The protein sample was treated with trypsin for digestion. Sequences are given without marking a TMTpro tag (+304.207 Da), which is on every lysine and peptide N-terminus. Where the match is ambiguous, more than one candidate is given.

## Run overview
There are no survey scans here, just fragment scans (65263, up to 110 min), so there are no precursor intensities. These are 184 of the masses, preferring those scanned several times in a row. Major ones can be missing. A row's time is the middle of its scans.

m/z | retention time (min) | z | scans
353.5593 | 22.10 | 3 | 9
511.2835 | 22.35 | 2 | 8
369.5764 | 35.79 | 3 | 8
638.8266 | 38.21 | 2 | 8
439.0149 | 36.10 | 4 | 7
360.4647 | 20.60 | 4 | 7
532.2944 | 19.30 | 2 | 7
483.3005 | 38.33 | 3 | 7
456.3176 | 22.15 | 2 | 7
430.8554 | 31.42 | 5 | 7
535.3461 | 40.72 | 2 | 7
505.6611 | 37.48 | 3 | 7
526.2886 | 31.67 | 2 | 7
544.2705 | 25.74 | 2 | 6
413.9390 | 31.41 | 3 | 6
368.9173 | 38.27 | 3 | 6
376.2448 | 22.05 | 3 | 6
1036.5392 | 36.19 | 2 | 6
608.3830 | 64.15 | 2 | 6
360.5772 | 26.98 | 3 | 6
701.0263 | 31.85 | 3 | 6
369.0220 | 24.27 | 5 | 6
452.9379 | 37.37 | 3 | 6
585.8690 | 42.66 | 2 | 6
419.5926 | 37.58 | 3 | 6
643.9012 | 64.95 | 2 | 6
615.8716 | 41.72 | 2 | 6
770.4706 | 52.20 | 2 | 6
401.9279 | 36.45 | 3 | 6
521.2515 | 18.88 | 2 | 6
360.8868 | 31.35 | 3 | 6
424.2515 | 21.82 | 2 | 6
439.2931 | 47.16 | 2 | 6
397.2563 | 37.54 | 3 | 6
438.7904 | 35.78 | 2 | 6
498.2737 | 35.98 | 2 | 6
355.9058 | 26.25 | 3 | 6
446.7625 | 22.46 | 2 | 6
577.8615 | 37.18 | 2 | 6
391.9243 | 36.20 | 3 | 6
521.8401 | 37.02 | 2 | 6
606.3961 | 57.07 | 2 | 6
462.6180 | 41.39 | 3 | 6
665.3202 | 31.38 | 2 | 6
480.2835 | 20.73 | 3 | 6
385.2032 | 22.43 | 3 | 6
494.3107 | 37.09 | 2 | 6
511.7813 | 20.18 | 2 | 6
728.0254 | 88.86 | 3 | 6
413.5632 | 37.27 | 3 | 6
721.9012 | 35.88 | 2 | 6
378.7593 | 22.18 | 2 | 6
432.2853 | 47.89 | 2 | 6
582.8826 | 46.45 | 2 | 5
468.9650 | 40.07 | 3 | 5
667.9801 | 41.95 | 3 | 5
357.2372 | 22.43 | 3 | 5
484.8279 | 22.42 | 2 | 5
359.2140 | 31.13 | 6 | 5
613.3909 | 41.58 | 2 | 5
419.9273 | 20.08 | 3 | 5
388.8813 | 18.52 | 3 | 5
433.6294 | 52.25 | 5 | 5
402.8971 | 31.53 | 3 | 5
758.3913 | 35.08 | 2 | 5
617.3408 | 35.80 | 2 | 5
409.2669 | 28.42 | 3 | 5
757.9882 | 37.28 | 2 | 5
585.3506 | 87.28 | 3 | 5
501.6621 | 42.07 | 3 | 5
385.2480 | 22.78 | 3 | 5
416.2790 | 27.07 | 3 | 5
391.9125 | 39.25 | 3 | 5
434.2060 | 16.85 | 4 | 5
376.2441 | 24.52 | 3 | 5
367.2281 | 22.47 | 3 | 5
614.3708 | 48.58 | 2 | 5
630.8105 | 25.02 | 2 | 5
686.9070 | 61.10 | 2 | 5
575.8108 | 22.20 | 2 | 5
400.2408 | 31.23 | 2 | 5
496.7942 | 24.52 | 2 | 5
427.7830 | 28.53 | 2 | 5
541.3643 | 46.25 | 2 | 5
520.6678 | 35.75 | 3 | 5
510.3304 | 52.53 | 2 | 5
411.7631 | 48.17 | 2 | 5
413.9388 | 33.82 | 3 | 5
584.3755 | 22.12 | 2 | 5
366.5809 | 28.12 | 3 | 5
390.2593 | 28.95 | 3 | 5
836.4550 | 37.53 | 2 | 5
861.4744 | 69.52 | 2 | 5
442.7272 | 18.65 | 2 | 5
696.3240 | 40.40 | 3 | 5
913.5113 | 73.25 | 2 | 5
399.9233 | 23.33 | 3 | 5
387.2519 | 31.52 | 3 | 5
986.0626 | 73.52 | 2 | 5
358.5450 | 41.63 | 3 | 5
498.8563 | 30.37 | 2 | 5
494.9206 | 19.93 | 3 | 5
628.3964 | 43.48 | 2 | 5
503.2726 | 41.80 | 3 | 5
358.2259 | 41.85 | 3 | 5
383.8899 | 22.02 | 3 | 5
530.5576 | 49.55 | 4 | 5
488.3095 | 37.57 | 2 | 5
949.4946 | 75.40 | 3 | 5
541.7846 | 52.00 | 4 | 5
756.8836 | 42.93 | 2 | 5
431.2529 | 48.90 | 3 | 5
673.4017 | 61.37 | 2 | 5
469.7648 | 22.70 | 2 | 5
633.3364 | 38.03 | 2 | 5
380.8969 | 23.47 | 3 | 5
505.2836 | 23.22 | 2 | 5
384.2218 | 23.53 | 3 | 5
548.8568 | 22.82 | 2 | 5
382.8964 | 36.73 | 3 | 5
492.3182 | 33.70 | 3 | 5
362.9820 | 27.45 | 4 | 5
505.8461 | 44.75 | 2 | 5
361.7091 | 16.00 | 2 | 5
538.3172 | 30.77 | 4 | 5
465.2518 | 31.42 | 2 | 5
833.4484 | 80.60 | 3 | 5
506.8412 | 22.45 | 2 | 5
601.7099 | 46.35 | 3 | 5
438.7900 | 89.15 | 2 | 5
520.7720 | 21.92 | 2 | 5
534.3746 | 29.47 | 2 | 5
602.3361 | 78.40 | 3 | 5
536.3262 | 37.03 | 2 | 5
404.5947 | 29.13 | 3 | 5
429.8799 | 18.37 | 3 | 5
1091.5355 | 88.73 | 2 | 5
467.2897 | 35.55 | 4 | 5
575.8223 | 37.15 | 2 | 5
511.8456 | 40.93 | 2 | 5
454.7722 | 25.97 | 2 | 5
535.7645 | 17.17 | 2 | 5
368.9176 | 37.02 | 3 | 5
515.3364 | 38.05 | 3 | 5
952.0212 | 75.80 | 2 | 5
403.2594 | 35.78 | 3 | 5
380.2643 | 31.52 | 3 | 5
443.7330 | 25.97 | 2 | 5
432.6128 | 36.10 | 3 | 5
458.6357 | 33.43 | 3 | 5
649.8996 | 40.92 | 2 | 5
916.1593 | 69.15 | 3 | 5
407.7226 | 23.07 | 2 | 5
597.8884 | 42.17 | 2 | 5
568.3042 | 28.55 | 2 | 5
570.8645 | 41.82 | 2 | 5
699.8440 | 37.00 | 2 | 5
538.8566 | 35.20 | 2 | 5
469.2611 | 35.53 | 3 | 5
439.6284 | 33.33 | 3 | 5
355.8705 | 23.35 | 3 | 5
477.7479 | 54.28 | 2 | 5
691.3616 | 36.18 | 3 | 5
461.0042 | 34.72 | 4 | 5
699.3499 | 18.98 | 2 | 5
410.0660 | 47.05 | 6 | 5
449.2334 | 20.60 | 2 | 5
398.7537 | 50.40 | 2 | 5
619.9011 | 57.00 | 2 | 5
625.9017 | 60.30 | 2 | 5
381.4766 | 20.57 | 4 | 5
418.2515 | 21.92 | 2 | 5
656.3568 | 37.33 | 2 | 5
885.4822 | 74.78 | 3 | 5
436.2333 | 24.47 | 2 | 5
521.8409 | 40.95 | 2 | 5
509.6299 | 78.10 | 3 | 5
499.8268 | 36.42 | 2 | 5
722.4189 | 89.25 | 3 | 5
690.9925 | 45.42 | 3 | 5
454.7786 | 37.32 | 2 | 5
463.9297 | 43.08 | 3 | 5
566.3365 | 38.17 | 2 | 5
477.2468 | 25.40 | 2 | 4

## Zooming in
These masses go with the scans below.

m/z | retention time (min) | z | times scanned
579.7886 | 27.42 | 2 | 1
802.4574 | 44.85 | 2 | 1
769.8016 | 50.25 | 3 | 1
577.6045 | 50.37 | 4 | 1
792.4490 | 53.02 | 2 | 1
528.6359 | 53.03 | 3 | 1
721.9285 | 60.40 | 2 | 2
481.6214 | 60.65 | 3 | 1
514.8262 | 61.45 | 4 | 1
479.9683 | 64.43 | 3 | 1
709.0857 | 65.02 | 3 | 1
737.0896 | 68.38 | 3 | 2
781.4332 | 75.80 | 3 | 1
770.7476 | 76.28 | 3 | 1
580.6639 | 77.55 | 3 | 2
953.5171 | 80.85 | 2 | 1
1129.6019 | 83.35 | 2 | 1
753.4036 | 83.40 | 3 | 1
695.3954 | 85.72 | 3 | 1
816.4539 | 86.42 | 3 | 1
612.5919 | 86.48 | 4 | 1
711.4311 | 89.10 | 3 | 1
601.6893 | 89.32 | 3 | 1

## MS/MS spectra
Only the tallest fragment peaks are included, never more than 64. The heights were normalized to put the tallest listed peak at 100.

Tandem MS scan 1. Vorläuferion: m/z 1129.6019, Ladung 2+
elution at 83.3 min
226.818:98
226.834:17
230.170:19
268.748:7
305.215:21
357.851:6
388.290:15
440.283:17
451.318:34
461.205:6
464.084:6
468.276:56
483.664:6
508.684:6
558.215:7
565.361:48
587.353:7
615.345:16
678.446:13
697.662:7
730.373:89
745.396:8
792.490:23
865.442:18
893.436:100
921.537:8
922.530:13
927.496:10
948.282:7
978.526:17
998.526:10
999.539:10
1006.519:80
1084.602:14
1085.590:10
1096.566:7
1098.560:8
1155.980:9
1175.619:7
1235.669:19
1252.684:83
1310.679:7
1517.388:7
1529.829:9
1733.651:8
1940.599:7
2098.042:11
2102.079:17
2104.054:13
Fragment matches:
451.318: y(1)
565.361: y(2)
678.446: y(3)
792.490: y(4)
921.537: y(5)
1084.602: y(6)
1252.684: y(8)
468.276: b(1)
615.345: b(2)
730.373: b(3)
893.436: b(4)
1006.519: b(5)
1235.669: y(8)-NH3
440.283: a(1)
587.353: a(2)
865.442: a(4)
978.526: a(5)
461.205: int. PAYE
305.215: tag ion
Top hit: YFDYIPAYENLNK [firm, 99%]

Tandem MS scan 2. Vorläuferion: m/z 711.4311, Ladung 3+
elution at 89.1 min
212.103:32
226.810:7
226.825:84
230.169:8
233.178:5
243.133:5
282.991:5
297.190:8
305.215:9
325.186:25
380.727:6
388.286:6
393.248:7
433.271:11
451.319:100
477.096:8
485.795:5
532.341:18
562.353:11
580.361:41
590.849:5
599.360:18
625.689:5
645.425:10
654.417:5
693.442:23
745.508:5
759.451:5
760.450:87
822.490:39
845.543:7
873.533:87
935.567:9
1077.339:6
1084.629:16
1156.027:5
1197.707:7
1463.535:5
Fragment matches:
451.319: y(1)
580.361: y(2)
693.442: y(3)
822.490: y(4)
935.567: y(5)
433.271: b(1)
532.341: b(2)
645.425: b(3)
760.450: b(4)
873.533: b(5)
1084.629: b(7)
1197.707: b(8)
562.353: y(2)-H2O
845.543: a(5)
212.103: int. PN
243.133: int. IE
325.186: int. IPN
305.215: tag ion
Top hit: QVIDIPNLIELQ(+0.98)K [firm, 99%]

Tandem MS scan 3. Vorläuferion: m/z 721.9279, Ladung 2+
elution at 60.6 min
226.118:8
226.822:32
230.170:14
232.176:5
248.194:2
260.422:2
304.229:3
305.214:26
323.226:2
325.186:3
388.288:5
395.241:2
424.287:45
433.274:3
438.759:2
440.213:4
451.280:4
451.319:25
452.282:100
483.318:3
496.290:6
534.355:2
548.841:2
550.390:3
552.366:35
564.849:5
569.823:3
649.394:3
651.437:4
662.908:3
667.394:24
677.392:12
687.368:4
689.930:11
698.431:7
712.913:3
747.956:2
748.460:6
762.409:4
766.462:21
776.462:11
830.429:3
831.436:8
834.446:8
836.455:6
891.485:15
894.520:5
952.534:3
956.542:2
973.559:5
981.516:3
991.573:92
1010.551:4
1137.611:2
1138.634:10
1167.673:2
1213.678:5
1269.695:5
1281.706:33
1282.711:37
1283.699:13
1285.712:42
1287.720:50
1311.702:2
Fragment matches:
451.319: y(1)
552.366: y(2)
667.394: y(3)
766.462: y(4)
894.520: y(5)
991.573: y(6)
496.290: y(6)^2+
452.282: b(1)
677.392: b(3)
776.462: b(4)
891.485: b(5)
534.355: y(2)-H2O
438.759: y(5)-H2O^2+
973.559: y(6)-H2O
424.287: a(1)
649.394: a(3)
226.118: int. PQ
325.186: int. PQV
440.213: int. PQVD
305.214: tag ion
Top hit: FPQVDTK [firm, 99%]

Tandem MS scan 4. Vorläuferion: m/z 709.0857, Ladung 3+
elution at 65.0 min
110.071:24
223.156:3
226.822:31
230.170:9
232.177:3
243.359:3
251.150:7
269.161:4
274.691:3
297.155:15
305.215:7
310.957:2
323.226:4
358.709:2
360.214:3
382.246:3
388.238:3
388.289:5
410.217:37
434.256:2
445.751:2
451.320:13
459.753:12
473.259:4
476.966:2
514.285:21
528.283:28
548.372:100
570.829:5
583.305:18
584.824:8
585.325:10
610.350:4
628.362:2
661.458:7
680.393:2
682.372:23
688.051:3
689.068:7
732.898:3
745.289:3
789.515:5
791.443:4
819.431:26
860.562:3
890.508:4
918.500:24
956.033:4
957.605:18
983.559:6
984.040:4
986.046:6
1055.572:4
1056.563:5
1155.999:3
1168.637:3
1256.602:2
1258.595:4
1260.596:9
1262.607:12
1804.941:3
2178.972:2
Fragment matches:
451.320: y(1)
548.372: y(2)
274.691: y(2)^2+
661.458: y(3)
789.515: y(5)
957.605: y(7)
583.305: b(2)
682.372: b(3)
819.431: b(4)
410.217: b(4)^2+
918.500: b(5)
459.753: b(5)^2+
528.283: b(6)^2+
1168.637: b(7)
584.824: b(7)^2+
732.898: b(11)^2+
890.508: a(5)
223.156: int. HL-CO
251.150: int. HL
297.155: int. PAGA
473.259: int. VHVH
110.071: imm H
305.215: tag ion
585.325: b(7)^2+ isotope
Top hit: YDVHVHLPAGAIPK [firm, 99%]

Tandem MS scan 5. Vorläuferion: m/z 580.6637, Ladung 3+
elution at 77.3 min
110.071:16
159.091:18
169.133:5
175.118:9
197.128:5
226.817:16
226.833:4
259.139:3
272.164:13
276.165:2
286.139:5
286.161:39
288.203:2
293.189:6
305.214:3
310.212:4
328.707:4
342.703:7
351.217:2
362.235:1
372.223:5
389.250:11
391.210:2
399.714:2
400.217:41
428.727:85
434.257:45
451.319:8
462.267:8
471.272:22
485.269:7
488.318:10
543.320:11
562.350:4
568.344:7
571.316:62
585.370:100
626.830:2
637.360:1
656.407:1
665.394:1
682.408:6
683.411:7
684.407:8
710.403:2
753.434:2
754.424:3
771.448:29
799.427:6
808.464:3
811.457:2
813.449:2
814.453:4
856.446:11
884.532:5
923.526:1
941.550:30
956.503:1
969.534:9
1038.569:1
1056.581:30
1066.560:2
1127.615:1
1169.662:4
Fragment matches:
175.118: y(1)
276.165: y(2)
389.250: y(3)
488.318: y(4)
585.370: y(5)
293.189: y(5)^2+
771.448: y(6)
884.532: y(7)
941.550: y(8)
1056.581: y(9)
1169.662: y(10)
434.257: b(1)
571.316: b(2)
286.161: b(2)^2+
342.703: b(3)^2+
799.427: b(4)
400.217: b(4)^2+
856.446: b(5)
428.727: b(5)^2+
969.534: b(6)
485.269: b(6)^2+
626.830: b(8)^2+
259.139: y(2)-NH3
372.223: y(3)-NH3
568.344: y(5)-NH3
753.434: y(6)-H2O
754.424: y(6)-NH3
1038.569: y(9)-H2O
391.210: b(4)-H2O^2+
543.320: a(2)
656.407: a(3)
169.133: int. PV-CO
197.128: int. PV
286.139: int. IDG
310.212: int. PVL
110.071: imm H
159.091: imm W
305.214: tag ion
Top hit: EHIDGLWPVLTR [firm, 99%]

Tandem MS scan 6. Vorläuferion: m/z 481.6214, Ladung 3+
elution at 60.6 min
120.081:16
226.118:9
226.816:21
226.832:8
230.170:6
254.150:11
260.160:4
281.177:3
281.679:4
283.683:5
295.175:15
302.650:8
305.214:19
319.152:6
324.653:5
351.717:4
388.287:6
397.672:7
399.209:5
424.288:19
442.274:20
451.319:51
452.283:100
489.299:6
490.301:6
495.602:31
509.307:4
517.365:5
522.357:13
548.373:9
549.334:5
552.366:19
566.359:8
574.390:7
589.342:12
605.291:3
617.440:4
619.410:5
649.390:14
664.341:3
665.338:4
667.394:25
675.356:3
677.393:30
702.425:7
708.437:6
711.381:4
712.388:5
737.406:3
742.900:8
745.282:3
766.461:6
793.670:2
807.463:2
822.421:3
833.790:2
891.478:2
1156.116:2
The same neutral mass as scan 3, at another charge and at about the same time. Shared peaks include that scan's b(1), b(3), y(1), y(2), y(3) and y(4).
Fragment matches:
451.319: y(1)
552.366: y(2)
667.394: y(3)
766.461: y(4)
452.283: b(1)
549.334: b(2)
677.393: b(3)
424.288: a(1)
226.118: int. PQ
120.081: imm F
305.214: tag ion
Top hit: FPQVDTK [firm, 99%]

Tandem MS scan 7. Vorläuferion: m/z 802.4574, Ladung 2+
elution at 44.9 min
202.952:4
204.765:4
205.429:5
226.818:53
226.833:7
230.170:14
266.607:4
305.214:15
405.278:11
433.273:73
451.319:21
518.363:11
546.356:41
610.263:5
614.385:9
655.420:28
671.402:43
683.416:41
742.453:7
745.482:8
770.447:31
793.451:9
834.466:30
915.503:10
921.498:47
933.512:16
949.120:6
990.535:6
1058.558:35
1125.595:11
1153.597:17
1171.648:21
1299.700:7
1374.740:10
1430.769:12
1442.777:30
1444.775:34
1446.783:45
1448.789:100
Fragment matches:
451.319: y(1)
614.385: y(2)
671.402: y(3)
834.466: y(4)
921.498: y(5)
1058.558: y(6)
1171.648: y(7)
433.273: b(1)
546.356: b(2)
683.416: b(3)
770.447: b(4)
933.512: b(5)
990.535: b(6)
1153.597: b(7)
915.503: b(5)-H2O
405.278: a(1)
518.363: a(2)
655.420: a(3)
742.453: a(4)
1125.595: a(7)
793.451: precursor-H2O^2+
305.214: tag ion
Top hit: QLHSYGYK [firm, 99%]

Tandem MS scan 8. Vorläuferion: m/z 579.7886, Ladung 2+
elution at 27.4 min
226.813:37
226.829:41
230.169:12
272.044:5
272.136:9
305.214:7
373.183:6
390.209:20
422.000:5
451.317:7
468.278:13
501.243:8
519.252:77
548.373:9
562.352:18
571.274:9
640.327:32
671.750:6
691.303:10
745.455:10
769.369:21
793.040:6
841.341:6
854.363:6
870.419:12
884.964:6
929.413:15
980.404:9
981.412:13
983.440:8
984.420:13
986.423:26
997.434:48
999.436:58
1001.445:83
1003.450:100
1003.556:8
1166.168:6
Fragment matches:
390.209: y(3)
519.252: y(4)
691.303: y(6)
468.278: b(1)
640.327: b(3)
769.369: b(4)
870.419: b(5)
272.136: y(2)-NH3
373.183: y(3)-NH3
501.243: y(4)-H2O
571.274: precursor-NH3^2+
305.214: tag ion
Top hit: YGDETNR [good, 90%]

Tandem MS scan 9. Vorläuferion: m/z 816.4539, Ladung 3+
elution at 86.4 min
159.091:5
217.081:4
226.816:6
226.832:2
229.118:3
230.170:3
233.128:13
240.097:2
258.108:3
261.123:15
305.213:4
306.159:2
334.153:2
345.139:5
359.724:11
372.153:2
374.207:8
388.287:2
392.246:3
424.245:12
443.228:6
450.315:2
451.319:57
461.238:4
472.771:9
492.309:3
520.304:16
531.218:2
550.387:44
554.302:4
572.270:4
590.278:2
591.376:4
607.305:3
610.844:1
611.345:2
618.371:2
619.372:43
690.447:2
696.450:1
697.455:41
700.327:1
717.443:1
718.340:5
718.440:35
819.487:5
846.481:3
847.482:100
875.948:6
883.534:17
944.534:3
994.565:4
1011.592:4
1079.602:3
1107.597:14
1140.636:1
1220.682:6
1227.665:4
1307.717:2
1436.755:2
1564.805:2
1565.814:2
Fragment matches:
451.319: y(1)
550.387: y(2)
697.455: y(3)
883.534: y(4)
1011.592: y(5)
1140.636: y(6)
1227.665: y(7)
392.246: b(1)
520.304: b(3)
619.372: b(4)
718.440: b(5)
847.482: b(6)
944.534: b(7)
1107.597: b(8)
1220.682: b(9)
1307.717: b(10)
1436.755: b(11)
1564.805: b(12)
994.565: y(5)-NH3
492.309: a(3)
591.376: a(4)
690.447: a(5)
819.487: a(6)
1079.602: a(8)
217.081: int. SE
229.118: int. VE
233.128: int. PY-CO
240.097: int. EQ-H2O
258.108: int. EQ
261.123: int. PY
306.159: int. WF-CO
334.153: int. WF
345.139: int. SEQ
374.207: int. PYL
461.238: int. PYLS
531.218: int. SEQW
590.278: int. PYLSE
718.340: int. PYLSEQ
159.091: imm W
305.213: tag ion
1565.814: b(12) isotope
Top hit: SGAVVEPYLSEQWFVK [firm, 99%]

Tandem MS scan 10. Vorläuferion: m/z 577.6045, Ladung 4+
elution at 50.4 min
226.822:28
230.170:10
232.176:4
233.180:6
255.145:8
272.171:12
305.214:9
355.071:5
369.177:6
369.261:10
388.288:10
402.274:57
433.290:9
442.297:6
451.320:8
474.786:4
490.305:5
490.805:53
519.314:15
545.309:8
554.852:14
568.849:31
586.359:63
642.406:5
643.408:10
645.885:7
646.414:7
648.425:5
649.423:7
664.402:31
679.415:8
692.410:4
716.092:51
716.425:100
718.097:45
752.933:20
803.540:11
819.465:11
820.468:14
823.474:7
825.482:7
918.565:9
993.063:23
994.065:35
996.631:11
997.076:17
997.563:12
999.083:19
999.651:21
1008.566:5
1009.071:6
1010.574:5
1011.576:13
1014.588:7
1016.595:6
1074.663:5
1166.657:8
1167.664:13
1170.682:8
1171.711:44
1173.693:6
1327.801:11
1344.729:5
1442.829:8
Fragment matches:
272.171: y(2)
803.540: y(4)
402.274: y(4)^2+
918.565: y(5)
1074.663: y(7)
1171.711: y(8)
586.359: y(8)^2+
1327.801: y(10)
664.402: y(10)^2+
1442.829: y(11)
369.261: b(1)^2+
433.290: b(2)^2+
490.805: b(3)^2+
519.314: b(4)^2+
568.849: b(5)^2+
645.885: b(7)^2+
752.933: b(9)^2+
679.415: b(11)^3+
255.145: y(2)-NH3
369.177: int. N(+0.98)GVP
305.214: tag ion
Top hit: KQN(+0.98)GVPGVDVKPR [firm, 99%]

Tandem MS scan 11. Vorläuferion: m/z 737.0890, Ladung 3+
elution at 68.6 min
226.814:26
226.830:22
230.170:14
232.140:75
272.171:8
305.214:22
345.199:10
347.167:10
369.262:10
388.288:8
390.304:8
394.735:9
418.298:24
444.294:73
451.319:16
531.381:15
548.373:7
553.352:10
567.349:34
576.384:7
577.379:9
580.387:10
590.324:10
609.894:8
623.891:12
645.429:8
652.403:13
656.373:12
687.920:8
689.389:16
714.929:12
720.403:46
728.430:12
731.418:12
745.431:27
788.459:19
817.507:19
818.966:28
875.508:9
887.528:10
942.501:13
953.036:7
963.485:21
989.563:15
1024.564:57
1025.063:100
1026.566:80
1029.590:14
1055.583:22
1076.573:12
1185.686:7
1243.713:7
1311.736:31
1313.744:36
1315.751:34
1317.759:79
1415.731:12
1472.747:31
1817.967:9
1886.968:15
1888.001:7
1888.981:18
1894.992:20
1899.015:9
Fragment matches:
232.140: y(2)
347.167: y(3)
720.403: y(6)
963.485: y(9)
1076.573: y(10)
1415.731: y(14)
1472.747: y(15)
369.262: b(1)^2+
567.349: b(6)^2+
623.891: b(7)^2+
652.403: b(8)^2+
687.920: b(9)^2+
745.431: b(10)^2+
818.966: b(11)^2+
875.508: b(12)^2+
989.563: b(14)^2+
731.418: precursor-NH3^3+
305.214: tag ion
Top hit: KGPGGQIGADFIIN(+0.98)GR [firm, 99%]

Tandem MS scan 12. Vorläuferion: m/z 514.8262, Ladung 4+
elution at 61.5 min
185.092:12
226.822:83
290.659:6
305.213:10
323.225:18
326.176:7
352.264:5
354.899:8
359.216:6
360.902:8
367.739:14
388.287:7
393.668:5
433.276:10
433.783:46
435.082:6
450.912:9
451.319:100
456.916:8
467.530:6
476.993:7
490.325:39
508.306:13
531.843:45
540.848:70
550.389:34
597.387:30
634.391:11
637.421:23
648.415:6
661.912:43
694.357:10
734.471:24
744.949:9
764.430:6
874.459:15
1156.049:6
Fragment matches:
451.319: y(1)
550.389: y(2)
637.421: y(3)
734.471: y(4)
367.739: y(4)^2+
433.783: b(2)^2+
490.325: b(3)^2+
540.848: b(4)^2+
597.387: b(5)^2+
661.912: b(6)^2+
531.843: b(4)-H2O^2+
744.949: b(8)-H2O^2+
185.092: int. PS
305.213: tag ion
Top hit: EKLTIEPSVK [firm, 99%]

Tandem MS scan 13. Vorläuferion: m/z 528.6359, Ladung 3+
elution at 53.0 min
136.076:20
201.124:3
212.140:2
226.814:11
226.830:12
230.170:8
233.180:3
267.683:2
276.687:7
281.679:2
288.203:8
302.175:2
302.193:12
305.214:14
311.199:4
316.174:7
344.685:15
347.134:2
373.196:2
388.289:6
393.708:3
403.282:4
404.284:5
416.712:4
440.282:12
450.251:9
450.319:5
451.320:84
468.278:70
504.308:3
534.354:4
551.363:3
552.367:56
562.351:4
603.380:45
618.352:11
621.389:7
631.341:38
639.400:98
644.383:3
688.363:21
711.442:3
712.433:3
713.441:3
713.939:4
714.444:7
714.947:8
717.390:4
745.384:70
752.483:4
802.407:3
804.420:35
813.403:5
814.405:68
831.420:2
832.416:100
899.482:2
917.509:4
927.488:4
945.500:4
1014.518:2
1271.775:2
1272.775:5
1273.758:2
Fragment matches:
451.320: y(1)
552.367: y(2)
276.687: y(2)^2+
639.400: y(3)
752.483: y(4)
468.278: b(1)
631.341: b(2)
688.363: b(3)
745.384: b(4)
832.416: b(5)
945.500: b(6)
534.354: y(2)-H2O
267.683: y(2)-H2O^2+
621.389: y(3)-H2O
311.199: y(3)-H2O^2+
814.405: b(5)-H2O
927.488: b(6)-H2O
1014.518: b(7)-H2O
440.282: a(1)
717.390: a(4)
804.420: a(5)
917.509: a(6)
201.124: int. SI
136.076: imm Y
305.214: tag ion
Top hit: YYGGSISTK [firm, 99%]

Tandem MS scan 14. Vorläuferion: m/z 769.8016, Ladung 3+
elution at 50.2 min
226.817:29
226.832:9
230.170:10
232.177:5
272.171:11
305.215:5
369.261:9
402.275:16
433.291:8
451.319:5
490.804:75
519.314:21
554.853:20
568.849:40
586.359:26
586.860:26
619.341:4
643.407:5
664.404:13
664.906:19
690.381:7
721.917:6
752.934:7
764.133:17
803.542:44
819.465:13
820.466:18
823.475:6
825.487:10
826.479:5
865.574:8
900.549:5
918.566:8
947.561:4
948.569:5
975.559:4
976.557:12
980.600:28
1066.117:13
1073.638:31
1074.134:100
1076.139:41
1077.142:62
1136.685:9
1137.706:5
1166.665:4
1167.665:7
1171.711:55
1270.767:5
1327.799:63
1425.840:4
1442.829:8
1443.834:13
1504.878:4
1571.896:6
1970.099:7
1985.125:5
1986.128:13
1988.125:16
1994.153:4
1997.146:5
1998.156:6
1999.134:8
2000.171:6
The same neutral mass as scan 10, at another charge and at about the same time. Shared peaks include that scan's y(4), y(4)^2+, y(5), y(8), y(8)^2+, y(10), y(10)^2+ and y(11).
Fragment matches:
272.171: y(2)
803.542: y(4)
402.275: y(4)^2+
918.566: y(5)
1171.711: y(8)
586.359: y(8)^2+
1270.767: y(9)
1327.799: y(10)
664.404: y(10)^2+
1442.829: y(11)
721.917: y(11)^2+
369.261: b(1)^2+
865.574: b(2)
433.291: b(2)^2+
980.600: b(3)
490.804: b(3)^2+
519.314: b(4)^2+
1136.685: b(5)
568.849: b(5)^2+
752.934: b(9)^2+
900.549: y(5)-H2O
764.133: precursor-NH3^3+
305.215: tag ion
586.860: y(8)^2+ isotope
664.906: y(10)^2+ isotope
1443.834: y(11) isotope
Top hit: KQN(+0.98)GVPGVDVKPR [firm, 99%]

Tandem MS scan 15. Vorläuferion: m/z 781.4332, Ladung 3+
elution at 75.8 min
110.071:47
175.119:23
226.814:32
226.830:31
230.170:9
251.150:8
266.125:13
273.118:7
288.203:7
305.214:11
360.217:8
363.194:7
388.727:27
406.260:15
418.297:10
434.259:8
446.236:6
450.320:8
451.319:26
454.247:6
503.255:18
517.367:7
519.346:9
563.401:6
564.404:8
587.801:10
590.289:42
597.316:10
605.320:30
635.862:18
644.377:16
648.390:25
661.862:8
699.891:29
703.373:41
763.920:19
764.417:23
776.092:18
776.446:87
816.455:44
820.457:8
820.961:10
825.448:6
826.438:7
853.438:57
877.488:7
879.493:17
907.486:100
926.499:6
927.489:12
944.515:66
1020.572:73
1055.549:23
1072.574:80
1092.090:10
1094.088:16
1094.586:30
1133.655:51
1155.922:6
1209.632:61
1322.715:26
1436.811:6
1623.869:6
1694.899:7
Fragment matches:
175.119: y(1)
446.236: y(4)
503.255: y(5)
590.289: y(6)
703.373: y(7)
816.455: y(8)
944.515: y(9)
1072.574: y(10)
1209.632: y(11)
605.320: y(11)^2+
1322.715: y(12)
661.862: y(12)^2+
1623.869: y(15)
1694.899: y(16)
406.260: b(1)
519.346: b(2)
648.390: b(3)
776.446: b(5)
907.486: b(6)
1020.572: b(7)
1133.655: b(8)
635.862: b(9)^2+
699.891: b(10)^2+
763.920: b(11)^2+
820.457: b(12)^2+
926.499: y(9)-H2O
927.489: y(9)-NH3
1055.549: y(10)-NH3
879.493: a(6)
251.150: int. LH
266.125: int. HQ
110.071: imm H
305.214: tag ion
764.417: b(11)^2+ isotope
820.961: b(12)^2+ isotope
Top hit: TIEAGMILHQQLLSGAAER [firm, 99%]

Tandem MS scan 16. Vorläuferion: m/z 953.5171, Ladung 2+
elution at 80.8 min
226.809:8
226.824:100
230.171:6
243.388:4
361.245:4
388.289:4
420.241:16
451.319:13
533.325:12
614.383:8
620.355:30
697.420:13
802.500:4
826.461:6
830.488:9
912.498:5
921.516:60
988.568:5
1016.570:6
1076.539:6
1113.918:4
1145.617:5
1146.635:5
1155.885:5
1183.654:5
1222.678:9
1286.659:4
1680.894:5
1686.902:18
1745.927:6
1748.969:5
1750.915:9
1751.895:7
Fragment matches:
451.319: y(1)
614.383: y(2)
1076.539: y(5)
420.241: b(1)
533.325: b(2)
620.355: b(3)
830.488: b(5)
1016.570: b(6)
1145.617: b(7)
697.420: y(3)-CH4SO
826.461: y(4)-CH4SO
1222.678: y(7)-CH4SO
802.500: a(5)
921.516: precursor-CH4SO^2+
Top hit: DLSPLWEM(+15.99)YK [firm, 99%]

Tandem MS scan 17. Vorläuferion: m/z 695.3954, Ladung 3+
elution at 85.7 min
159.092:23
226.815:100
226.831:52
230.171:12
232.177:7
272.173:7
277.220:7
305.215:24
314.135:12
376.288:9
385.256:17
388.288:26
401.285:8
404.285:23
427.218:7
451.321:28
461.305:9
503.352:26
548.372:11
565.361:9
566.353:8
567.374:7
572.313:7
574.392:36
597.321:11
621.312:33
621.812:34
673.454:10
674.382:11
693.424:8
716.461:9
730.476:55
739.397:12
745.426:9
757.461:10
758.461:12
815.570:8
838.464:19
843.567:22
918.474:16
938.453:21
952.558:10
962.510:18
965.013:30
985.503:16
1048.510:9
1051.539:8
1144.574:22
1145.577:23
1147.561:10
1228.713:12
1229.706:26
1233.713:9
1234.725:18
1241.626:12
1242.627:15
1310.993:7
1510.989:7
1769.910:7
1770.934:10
Fragment matches:
272.173: y(2)
385.256: y(3)
918.474: y(8)
1144.574: y(10)
1241.626: y(11)
621.312: y(11)^2+
404.285: b(1)
503.352: b(2)
574.392: b(3)
673.454: b(4)
730.476: b(5)
843.567: b(6)
376.288: a(1)
815.570: a(6)
314.135: int. PES
305.215: tag ion
621.812: y(11)^2+ isotope
1145.577: y(10) isotope
1242.627: y(11) isotope
Top hit: VVAVGLPPESMSLDIPR [firm, 99%]

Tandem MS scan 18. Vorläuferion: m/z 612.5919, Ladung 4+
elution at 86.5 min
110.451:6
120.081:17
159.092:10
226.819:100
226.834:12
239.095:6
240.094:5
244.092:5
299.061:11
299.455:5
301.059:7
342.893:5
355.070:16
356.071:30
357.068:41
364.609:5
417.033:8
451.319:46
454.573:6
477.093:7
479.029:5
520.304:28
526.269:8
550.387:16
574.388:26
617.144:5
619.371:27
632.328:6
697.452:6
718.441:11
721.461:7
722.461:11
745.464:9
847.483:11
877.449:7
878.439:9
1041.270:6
Same neutral mass as scan 9, in a different charge state and at about the same time. Shared peaks include that scan's b(3), b(4), b(5), b(6), y(1), y(2) and y(3).
Fragment matches:
451.319: y(1)
550.387: y(2)
697.452: y(3)
520.304: b(3)
619.371: b(4)
718.441: b(5)
847.483: b(6)
120.081: imm F
159.092: imm W
Top hit: SGAVVEPYLSEQWFVK [good, 90%]

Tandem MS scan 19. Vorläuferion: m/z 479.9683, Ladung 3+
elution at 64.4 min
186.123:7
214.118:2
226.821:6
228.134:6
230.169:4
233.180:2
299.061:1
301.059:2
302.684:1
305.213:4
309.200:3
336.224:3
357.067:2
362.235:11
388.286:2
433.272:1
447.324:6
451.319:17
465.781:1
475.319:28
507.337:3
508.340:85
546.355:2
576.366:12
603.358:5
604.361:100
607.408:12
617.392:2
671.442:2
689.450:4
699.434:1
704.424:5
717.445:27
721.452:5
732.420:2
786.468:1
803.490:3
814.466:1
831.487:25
Fragment matches:
451.319: y(1)
508.340: y(2)
607.408: y(3)
721.452: y(4)
362.235: b(1)
475.319: b(2)
604.361: b(3)
717.445: b(4)
831.487: b(5)
704.424: y(4)-NH3
699.434: b(4)-H2O
814.466: b(5)-NH3
447.324: a(2)
576.366: a(3)
689.450: a(4)
803.490: a(5)
186.123: int. NV-CO
214.118: int. NV
228.134: int. IN
305.213: tag ion
Top hit: GLEINVGK [firm, 99%]

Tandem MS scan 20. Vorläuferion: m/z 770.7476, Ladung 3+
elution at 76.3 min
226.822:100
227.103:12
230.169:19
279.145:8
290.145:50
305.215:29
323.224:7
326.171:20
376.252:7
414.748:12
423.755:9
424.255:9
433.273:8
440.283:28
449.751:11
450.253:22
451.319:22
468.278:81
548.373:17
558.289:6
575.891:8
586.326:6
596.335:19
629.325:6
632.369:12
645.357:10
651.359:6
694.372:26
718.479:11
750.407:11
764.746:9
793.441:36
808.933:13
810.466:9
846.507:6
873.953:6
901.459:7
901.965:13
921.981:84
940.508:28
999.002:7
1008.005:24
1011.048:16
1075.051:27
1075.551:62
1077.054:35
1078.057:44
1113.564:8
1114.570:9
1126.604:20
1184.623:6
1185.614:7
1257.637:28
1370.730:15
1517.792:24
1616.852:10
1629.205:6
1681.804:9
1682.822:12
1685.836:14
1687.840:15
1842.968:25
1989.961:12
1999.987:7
Fragment matches:
290.145: y(2)
1126.604: y(7)
1257.637: y(8)
629.325: y(8)^2+
1370.730: y(9)
1517.792: y(10)
1616.852: y(11)
808.933: y(11)^2+
1842.968: y(13)
921.981: y(13)^2+
468.278: b(1)
694.372: b(3)
793.441: b(4)
940.508: b(5)
1184.623: b(7)
1011.048: b(12)^2+
440.283: a(1)
764.746: precursor-H2O^3+
227.103: int. PE
326.171: int. PEV
586.326: int. PEVFI
305.215: tag ion
Top hit: YPEVFIMTSTKDDR [firm, 99%]

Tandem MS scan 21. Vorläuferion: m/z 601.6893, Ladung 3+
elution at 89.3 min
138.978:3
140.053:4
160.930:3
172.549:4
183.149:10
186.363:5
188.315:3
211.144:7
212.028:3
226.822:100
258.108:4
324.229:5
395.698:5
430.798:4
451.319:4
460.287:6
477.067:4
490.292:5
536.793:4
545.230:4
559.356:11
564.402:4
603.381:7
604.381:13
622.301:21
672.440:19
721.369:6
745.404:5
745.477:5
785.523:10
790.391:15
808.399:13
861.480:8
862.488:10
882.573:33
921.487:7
Fragment matches:
460.287: y(4)
559.356: y(5)
672.440: y(6)
785.523: y(7)
882.573: y(8)
622.301: b(3)
721.369: b(4)
808.399: b(5)
921.487: b(6)
790.391: b(5)-H2O
324.229: int. LPI
Top hit: SN(+0.98)DVSLPILVLTAR [good, 95%]

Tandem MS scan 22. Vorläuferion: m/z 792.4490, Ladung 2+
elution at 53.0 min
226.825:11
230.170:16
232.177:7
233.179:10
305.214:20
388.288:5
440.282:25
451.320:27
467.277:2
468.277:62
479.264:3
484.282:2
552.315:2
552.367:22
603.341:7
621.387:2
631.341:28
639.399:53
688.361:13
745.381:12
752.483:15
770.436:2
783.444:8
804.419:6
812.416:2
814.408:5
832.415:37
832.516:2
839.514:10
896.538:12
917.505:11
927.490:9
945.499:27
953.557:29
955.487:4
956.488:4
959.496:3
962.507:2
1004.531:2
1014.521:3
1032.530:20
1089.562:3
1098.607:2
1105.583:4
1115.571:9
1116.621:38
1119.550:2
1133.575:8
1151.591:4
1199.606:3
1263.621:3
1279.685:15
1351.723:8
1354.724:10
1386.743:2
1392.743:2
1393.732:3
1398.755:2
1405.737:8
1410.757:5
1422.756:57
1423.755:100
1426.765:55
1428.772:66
The same neutral mass as scan 13, at another charge and at about the same time. Recurring here: that scan's b(3), b(4), b(5), b(6), y(1), y(2), y(3) and y(4).
Fragment matches:
451.320: y(1)
552.367: y(2)
639.399: y(3)
752.483: y(4)
839.514: y(5)
896.538: y(6)
953.557: y(7)
1116.621: y(8)
468.277: b(1)
631.341: b(2)
688.361: b(3)
745.381: b(4)
832.415: b(5)
945.499: b(6)
1032.530: b(7)
1133.575: b(8)
621.387: y(3)-H2O
1098.607: y(8)-H2O
814.408: b(5)-H2O
927.490: b(6)-H2O
1014.521: b(7)-H2O
1115.571: b(8)-H2O
440.282: a(1)
603.341: a(2)
804.419: a(5)
917.505: a(6)
1004.531: a(7)
1105.583: a(8)
783.444: precursor-H2O^2+
305.214: tag ion
Top hit: YYGGSISTK [firm, 99%]

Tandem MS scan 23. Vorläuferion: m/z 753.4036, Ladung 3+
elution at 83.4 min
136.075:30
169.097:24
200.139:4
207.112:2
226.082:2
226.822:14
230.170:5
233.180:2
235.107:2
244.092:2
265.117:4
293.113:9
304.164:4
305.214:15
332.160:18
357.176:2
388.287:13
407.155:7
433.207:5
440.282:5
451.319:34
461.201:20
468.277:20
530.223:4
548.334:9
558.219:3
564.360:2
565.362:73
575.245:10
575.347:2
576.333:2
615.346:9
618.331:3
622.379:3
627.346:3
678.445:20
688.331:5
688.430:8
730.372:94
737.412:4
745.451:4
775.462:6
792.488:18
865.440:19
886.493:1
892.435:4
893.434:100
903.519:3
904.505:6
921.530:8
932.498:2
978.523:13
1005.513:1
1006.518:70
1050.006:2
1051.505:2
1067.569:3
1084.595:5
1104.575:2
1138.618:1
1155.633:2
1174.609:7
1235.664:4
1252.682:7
The same neutral mass as scan 1, at another charge and at about the same time. The peaks in common include scan 1's b(5), y(1), y(2), y(3), y(4), y(5), y(6) and y(8).
Fragment matches:
451.319: y(1)
565.362: y(2)
678.445: y(3)
792.488: y(4)
921.530: y(5)
1084.595: y(6)
1155.633: y(7)
1252.682: y(8)
468.277: b(1)
615.346: b(2)
730.372: b(3)
893.434: b(4)
1006.518: b(5)
1174.609: b(7)
548.334: y(2)-NH3
775.462: y(4)-NH3
903.519: y(5)-H2O
904.505: y(5)-NH3
1067.569: y(6)-NH3
1235.664: y(8)-NH3
618.331: y(8)-NH3^2+
440.282: a(1)
865.440: a(4)
978.523: a(5)
169.097: int. PA
207.112: int. AY-CO
226.082: int. EN-H2O
235.107: int. AY
244.092: int. EN
265.117: int. YE-CO
293.113: int. YE
332.160: int. PAY
357.176: int. ENL
407.155: int. YEN
461.201: int. PAYE
575.245: int. PAYEN
688.331: int. PAYENL
136.075: imm Y
305.214: tag ion
Top hit: YFDYIPAYENLNK [firm, 99%]
Likely co-fragmented peptide: IAAQGPFDGVFIDGNK (3+), giving y(3) 622.379, b(4) 688.430, y(4) 737.412, b(5) 745.451

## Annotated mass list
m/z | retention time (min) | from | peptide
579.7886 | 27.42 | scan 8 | YGDETNR
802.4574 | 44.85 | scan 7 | QLHSYGYK
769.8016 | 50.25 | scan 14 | KQN(+0.98)GVPGVDVKPR
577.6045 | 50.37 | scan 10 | KQN(+0.98)GVPGVDVKPR
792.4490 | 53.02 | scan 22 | YYGGSISTK
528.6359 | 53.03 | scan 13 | YYGGSISTK
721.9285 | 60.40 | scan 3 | FPQVDTK
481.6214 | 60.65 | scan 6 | FPQVDTK
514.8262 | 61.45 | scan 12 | EKLTIEPSVK
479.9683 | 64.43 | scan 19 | GLEINVGK
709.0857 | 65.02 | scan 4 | YDVHVHLPAGAIPK
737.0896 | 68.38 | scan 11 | KGPGGQIGADFIIN(+0.98)GR
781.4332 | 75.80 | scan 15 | TIEAGMILHQQLLSGAAER
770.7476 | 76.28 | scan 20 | YPEVFIMTSTKDDR
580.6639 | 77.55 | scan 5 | EHIDGLWPVLTR
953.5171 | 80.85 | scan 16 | DLSPLWEM(+15.99)YK
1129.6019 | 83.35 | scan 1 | YFDYIPAYENLNK
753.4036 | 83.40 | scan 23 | YFDYIPAYENLNK
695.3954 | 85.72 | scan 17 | VVAVGLPPESMSLDIPR
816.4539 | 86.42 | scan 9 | SGAVVEPYLSEQWFVK
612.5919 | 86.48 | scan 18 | SGAVVEPYLSEQWFVK
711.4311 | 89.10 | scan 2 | QVIDIPNLIELQ(+0.98)K
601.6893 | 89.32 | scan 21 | SN(+0.98)DVSLPILVLTAR